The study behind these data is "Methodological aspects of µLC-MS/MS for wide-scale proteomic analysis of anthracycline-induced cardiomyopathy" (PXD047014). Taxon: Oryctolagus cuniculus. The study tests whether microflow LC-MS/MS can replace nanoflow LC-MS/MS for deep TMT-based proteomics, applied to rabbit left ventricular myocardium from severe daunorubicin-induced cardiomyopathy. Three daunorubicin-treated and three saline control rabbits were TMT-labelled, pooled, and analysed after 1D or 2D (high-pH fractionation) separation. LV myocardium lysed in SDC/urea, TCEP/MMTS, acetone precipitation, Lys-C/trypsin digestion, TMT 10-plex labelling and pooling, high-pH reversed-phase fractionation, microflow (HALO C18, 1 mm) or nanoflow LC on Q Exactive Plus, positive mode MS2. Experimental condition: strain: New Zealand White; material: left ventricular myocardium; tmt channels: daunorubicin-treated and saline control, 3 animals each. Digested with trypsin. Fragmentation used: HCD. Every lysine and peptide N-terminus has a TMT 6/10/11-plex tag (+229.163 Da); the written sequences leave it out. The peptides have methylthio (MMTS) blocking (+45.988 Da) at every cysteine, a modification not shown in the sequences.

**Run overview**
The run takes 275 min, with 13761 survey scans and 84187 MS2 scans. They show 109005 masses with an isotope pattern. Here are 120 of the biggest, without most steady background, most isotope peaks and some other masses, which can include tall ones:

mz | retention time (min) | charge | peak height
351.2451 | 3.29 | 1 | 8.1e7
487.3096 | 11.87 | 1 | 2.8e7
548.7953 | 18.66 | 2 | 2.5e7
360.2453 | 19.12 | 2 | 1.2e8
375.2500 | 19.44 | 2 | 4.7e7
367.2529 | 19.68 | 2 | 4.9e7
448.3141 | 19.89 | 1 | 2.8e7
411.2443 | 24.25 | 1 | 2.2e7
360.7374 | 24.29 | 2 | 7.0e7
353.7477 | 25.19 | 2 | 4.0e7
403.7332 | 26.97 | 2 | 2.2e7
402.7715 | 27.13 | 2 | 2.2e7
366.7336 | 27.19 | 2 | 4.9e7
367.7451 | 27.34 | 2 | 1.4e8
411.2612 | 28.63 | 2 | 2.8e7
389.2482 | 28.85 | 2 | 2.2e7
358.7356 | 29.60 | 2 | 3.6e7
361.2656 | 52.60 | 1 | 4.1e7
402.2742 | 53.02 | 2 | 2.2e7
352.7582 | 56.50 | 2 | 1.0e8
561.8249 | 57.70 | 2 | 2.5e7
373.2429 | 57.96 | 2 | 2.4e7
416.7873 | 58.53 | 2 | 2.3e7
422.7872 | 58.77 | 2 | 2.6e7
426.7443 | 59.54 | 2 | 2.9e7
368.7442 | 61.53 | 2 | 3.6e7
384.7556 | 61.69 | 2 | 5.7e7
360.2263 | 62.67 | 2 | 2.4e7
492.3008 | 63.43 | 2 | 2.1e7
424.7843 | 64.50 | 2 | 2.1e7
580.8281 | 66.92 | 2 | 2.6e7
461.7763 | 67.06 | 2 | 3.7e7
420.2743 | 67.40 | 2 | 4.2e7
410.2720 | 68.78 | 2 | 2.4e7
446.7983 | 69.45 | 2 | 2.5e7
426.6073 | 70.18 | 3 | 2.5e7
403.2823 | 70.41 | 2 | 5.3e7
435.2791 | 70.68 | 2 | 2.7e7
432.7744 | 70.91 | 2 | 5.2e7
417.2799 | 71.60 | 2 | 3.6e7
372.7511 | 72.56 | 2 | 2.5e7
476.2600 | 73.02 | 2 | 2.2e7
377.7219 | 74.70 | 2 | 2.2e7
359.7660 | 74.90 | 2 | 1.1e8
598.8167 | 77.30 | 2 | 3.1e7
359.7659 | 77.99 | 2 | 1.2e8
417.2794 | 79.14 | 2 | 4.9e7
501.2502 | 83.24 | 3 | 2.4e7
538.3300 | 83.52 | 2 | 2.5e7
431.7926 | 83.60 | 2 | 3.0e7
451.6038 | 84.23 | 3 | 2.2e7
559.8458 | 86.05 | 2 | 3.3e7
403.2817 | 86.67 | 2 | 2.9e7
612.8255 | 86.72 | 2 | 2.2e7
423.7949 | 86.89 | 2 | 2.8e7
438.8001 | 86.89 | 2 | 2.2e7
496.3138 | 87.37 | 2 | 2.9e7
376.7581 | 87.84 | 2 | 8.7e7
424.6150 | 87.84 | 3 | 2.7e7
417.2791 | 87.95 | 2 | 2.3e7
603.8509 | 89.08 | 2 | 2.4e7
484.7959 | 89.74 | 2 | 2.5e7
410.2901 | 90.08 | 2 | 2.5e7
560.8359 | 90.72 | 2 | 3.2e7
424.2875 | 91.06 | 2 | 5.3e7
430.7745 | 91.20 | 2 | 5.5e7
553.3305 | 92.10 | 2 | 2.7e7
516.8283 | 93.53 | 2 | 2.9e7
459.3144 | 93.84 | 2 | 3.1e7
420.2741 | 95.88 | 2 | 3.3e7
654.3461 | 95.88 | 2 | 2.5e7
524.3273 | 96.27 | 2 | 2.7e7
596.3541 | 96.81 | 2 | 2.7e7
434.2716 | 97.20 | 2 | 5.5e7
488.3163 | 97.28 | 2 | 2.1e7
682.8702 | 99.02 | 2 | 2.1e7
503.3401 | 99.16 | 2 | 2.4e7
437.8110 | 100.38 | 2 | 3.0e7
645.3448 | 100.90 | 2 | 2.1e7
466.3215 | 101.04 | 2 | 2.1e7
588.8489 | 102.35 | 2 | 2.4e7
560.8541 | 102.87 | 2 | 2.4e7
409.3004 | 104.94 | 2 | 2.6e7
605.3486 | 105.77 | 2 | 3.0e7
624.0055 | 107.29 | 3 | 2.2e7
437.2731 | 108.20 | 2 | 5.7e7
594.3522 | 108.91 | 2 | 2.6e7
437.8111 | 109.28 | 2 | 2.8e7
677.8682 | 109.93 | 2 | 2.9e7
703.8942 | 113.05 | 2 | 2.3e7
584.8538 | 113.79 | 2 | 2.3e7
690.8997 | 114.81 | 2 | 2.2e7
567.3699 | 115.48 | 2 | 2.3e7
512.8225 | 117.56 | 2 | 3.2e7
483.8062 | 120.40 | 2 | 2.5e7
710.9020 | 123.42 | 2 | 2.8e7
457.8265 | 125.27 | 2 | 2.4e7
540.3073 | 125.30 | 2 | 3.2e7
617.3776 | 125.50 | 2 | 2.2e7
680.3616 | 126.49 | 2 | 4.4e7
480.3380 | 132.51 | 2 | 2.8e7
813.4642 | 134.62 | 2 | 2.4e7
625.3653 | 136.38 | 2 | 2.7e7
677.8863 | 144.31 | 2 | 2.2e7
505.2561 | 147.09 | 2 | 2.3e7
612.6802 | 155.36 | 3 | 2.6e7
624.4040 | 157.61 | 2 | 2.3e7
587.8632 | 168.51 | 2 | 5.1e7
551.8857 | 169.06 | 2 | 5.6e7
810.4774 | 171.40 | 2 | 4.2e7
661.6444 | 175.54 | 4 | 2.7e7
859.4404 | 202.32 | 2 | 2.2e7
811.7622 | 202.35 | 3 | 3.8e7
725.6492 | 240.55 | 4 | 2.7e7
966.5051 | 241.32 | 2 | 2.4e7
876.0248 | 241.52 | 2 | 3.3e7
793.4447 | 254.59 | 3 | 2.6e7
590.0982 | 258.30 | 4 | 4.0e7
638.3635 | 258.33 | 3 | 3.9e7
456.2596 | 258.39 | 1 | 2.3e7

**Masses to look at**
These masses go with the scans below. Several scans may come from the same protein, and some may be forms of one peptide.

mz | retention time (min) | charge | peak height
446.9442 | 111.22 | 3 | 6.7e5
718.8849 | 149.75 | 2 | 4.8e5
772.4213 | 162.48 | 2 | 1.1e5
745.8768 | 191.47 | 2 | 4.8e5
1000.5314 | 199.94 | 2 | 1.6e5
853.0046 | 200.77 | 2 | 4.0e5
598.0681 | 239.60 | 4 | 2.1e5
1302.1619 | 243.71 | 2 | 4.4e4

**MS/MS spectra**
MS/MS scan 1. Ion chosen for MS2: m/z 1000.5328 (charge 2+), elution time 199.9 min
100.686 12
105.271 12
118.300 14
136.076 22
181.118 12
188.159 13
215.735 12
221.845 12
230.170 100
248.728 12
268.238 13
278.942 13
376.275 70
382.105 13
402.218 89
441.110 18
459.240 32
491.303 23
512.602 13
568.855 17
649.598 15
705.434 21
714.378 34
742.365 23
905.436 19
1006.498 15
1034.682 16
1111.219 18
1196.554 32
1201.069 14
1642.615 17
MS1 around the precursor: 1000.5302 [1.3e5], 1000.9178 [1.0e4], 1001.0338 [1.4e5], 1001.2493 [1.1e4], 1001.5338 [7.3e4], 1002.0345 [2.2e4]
Interpretation: GDGPWYQYVTIDK
Confidence: 99%
Runners-up: none
Annotation:
230.17 → whole tag
402.22 → b2
376.28 → y1
714.38 → y9-NH3(2+)
459.24 → b3
1196.55 → b8
742.37 → b5
491.30 → y2
136.08 → Imm-Y
705.43 → y4
905.44 → b6

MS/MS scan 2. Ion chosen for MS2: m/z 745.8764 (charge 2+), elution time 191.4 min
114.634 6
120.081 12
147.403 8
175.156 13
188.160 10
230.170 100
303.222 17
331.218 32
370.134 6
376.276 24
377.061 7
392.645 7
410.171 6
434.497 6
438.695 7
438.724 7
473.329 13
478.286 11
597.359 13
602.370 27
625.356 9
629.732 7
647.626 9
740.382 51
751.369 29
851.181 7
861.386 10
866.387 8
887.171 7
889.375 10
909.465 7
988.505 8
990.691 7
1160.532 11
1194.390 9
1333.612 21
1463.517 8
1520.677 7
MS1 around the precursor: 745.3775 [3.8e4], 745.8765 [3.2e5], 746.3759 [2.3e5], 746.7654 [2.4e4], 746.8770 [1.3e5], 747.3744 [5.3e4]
Interpretation: TFFDCPEK
Confidence: 99%
Runners-up: none
Annotation:
230.17 → whole tag
740.38 → b4
331.22 → b1
751.37 → y4
602.37 → y3
376.28 → y1
303.22 → a1
597.36 → a3
120.08 → Imm-F
478.29 → b2
1160.53 → y7
861.39 → a5
889.38 → b5
625.36 → b3
866.39 → y5
410.17 → internal-FFD

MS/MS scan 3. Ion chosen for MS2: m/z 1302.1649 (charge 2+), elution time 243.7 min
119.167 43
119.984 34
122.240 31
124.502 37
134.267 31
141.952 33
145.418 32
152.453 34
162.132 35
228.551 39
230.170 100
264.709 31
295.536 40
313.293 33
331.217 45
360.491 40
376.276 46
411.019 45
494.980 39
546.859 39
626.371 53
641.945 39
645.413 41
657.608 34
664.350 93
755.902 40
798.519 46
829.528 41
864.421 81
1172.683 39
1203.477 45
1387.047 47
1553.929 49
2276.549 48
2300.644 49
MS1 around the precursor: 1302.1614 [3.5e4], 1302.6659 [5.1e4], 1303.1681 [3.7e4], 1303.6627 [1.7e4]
Interpretation: TAFDEAIAELDTLNEDSYK
Confidence: 75%
Runners-up: none
Annotation:
230.17 → whole tag
664.35 → b4
864.42 → b6
626.37 → y3
376.28 → y1
331.22 → b1

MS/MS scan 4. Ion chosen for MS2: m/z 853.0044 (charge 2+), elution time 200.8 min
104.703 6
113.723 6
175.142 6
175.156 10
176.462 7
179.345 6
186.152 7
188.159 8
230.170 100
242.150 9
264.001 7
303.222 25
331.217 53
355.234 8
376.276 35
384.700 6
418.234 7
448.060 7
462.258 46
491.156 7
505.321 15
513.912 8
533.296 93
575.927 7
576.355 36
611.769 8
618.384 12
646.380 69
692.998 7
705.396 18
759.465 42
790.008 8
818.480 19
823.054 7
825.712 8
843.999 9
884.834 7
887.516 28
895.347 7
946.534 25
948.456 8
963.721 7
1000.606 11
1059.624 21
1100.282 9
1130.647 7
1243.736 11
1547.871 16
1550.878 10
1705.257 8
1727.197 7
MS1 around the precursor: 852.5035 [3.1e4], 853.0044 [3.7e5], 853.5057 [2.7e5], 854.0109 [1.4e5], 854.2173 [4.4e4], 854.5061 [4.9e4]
Interpretation: TMAILQIEAEK
Confidence: 99%
Runners-up: none
Annotation:
230.17 → whole tag
533.30 → b3
646.38 → b4
331.22 → b1
462.26 → b2
759.47 → b5
576.36 → y3
376.28 → y1
887.52 → b6
946.53 → y6
303.22 → a1
1059.62 → y7
818.48 → y5
705.40 → y4
505.32 → y2
618.38 → a4
1000.61 → b7
1243.74 → y9
844.00 → p-H2O(2+)
242.15 → internal-LQ
355.23 → internal-ILQ

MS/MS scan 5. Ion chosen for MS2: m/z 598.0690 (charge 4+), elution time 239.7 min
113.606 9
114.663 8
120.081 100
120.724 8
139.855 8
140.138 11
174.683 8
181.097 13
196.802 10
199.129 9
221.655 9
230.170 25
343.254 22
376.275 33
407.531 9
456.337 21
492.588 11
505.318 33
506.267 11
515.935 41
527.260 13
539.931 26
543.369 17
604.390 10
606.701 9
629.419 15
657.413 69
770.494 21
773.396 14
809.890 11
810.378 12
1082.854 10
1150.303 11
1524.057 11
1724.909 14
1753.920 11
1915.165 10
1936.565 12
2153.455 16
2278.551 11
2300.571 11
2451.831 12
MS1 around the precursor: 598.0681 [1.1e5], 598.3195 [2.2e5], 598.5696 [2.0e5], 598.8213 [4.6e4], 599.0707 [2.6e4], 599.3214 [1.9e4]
Interpretation: no confident match

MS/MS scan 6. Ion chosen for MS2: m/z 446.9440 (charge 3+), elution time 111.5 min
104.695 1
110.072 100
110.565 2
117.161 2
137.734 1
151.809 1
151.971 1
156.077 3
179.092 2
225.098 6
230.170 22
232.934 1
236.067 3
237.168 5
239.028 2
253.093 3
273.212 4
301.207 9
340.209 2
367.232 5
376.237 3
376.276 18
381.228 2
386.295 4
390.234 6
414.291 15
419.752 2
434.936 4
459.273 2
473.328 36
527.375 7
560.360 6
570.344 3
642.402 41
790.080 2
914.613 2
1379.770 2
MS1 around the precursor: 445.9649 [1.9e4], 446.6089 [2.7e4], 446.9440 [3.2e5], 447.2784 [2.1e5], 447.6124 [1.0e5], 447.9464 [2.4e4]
Interpretation: ALIDHSPK
Confidence: 99%
Runners-up: none
Annotation:
110.07 → Imm-H
642.40 → b4
473.33 → y2
230.17 → whole tag
376.28 → y1
414.29 → b2
301.21 → b1
527.38 → b3
560.36 → y3
390.23 → b5(2+)
225.10 → internal-HS
237.17 → y2(2+)
273.21 → a1
386.30 → a2
253.09 → internal-DH
340.21 → y4-H2O(2+)
381.23 → b5-H2O(2+)

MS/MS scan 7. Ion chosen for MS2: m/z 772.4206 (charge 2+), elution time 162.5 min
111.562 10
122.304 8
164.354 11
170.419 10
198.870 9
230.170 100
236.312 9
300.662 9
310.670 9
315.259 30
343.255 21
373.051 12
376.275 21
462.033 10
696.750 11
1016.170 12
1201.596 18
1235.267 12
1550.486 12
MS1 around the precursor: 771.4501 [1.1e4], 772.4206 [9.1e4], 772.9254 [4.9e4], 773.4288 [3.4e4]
Interpretation: unknown

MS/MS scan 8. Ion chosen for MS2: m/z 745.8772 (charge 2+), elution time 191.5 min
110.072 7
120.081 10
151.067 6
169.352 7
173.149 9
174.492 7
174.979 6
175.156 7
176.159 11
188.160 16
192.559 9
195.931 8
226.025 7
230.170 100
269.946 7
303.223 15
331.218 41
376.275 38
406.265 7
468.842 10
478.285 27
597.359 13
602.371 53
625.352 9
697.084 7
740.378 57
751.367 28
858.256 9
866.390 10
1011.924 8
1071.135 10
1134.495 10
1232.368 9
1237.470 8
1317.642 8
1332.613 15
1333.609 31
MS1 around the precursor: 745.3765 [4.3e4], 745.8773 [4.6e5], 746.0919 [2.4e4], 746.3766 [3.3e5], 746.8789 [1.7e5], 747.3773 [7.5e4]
The same precursor as scan 2 and at about the same time. The peaks in common include that scan's b1, b2, b3, b4, y1, y3, y4 and y5.
Interpretation: TFFDCPEK
Confidence: 99%
Runners-up: none
Annotation:
230.17 → whole tag
740.38 → b4
602.37 → y3
331.22 → b1
376.28 → y1
751.37 → y4
478.29 → b2
303.22 → a1
597.36 → a3
866.39 → y5
120.08 → Imm-F
625.35 → b3

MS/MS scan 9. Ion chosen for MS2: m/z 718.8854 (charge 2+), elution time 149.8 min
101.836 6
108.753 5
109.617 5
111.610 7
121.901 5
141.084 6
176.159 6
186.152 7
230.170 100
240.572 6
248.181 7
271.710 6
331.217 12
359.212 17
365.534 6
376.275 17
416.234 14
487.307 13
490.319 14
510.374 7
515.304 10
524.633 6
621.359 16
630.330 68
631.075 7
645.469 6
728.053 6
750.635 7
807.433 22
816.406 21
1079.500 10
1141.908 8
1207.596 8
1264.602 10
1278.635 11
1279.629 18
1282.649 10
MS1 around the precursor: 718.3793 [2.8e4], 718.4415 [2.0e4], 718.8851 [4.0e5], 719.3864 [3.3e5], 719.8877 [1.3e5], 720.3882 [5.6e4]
Interpretation: no peptide assigned

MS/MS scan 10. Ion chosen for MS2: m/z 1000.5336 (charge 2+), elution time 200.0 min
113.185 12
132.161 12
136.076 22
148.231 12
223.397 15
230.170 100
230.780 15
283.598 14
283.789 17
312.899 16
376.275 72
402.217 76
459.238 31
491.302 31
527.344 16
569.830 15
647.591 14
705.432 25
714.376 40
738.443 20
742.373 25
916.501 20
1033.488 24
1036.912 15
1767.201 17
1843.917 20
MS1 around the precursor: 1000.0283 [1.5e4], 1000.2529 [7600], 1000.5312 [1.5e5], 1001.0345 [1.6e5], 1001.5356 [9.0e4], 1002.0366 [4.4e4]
Same precursor as scan 1 and at about the same time. The peaks in common include that scan's b2, b3, b5, y1, y2 and y4.
Interpretation: GDGPWYQYVTIDK
Confidence: 99%
Runners-up: none
Annotation:
230.17 → whole tag
402.22 → b2
376.28 → y1
714.38 → y9-NH3(2+)
491.30 → y2
459.24 → b3
742.37 → b5
705.43 → y4
1033.49 → b7
136.08 → Imm-Y

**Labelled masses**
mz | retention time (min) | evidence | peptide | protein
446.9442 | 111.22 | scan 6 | ALIDHSPK | NDUFB5
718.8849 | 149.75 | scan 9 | unlabelled | -
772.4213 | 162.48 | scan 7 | unlabelled | -
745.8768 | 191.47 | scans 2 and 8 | TFFDCPEK | NDUFB5
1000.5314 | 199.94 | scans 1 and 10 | GDGPWYQYVTIDK | NDUFB5
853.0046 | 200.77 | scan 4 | TMAILQIEAEK | NDUFB5
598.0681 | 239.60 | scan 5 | unlabelled | -
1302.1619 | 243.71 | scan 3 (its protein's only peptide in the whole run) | TAFDEAIAELDTLNEDSYK (uncertain) | YWHAQ, if the peptide is right (rests on one peptide)

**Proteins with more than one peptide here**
- Scans 1, 2, 4, 6, 8 and 10: 4 peptides of NADH dehydrogenase [ubiquinone] 1 beta subcomplex subunit 5, mitochondrial (NDUFB5, G1TEN5). These scans cover residues 124-131, 136-146 and 164-184 of its 189 residues.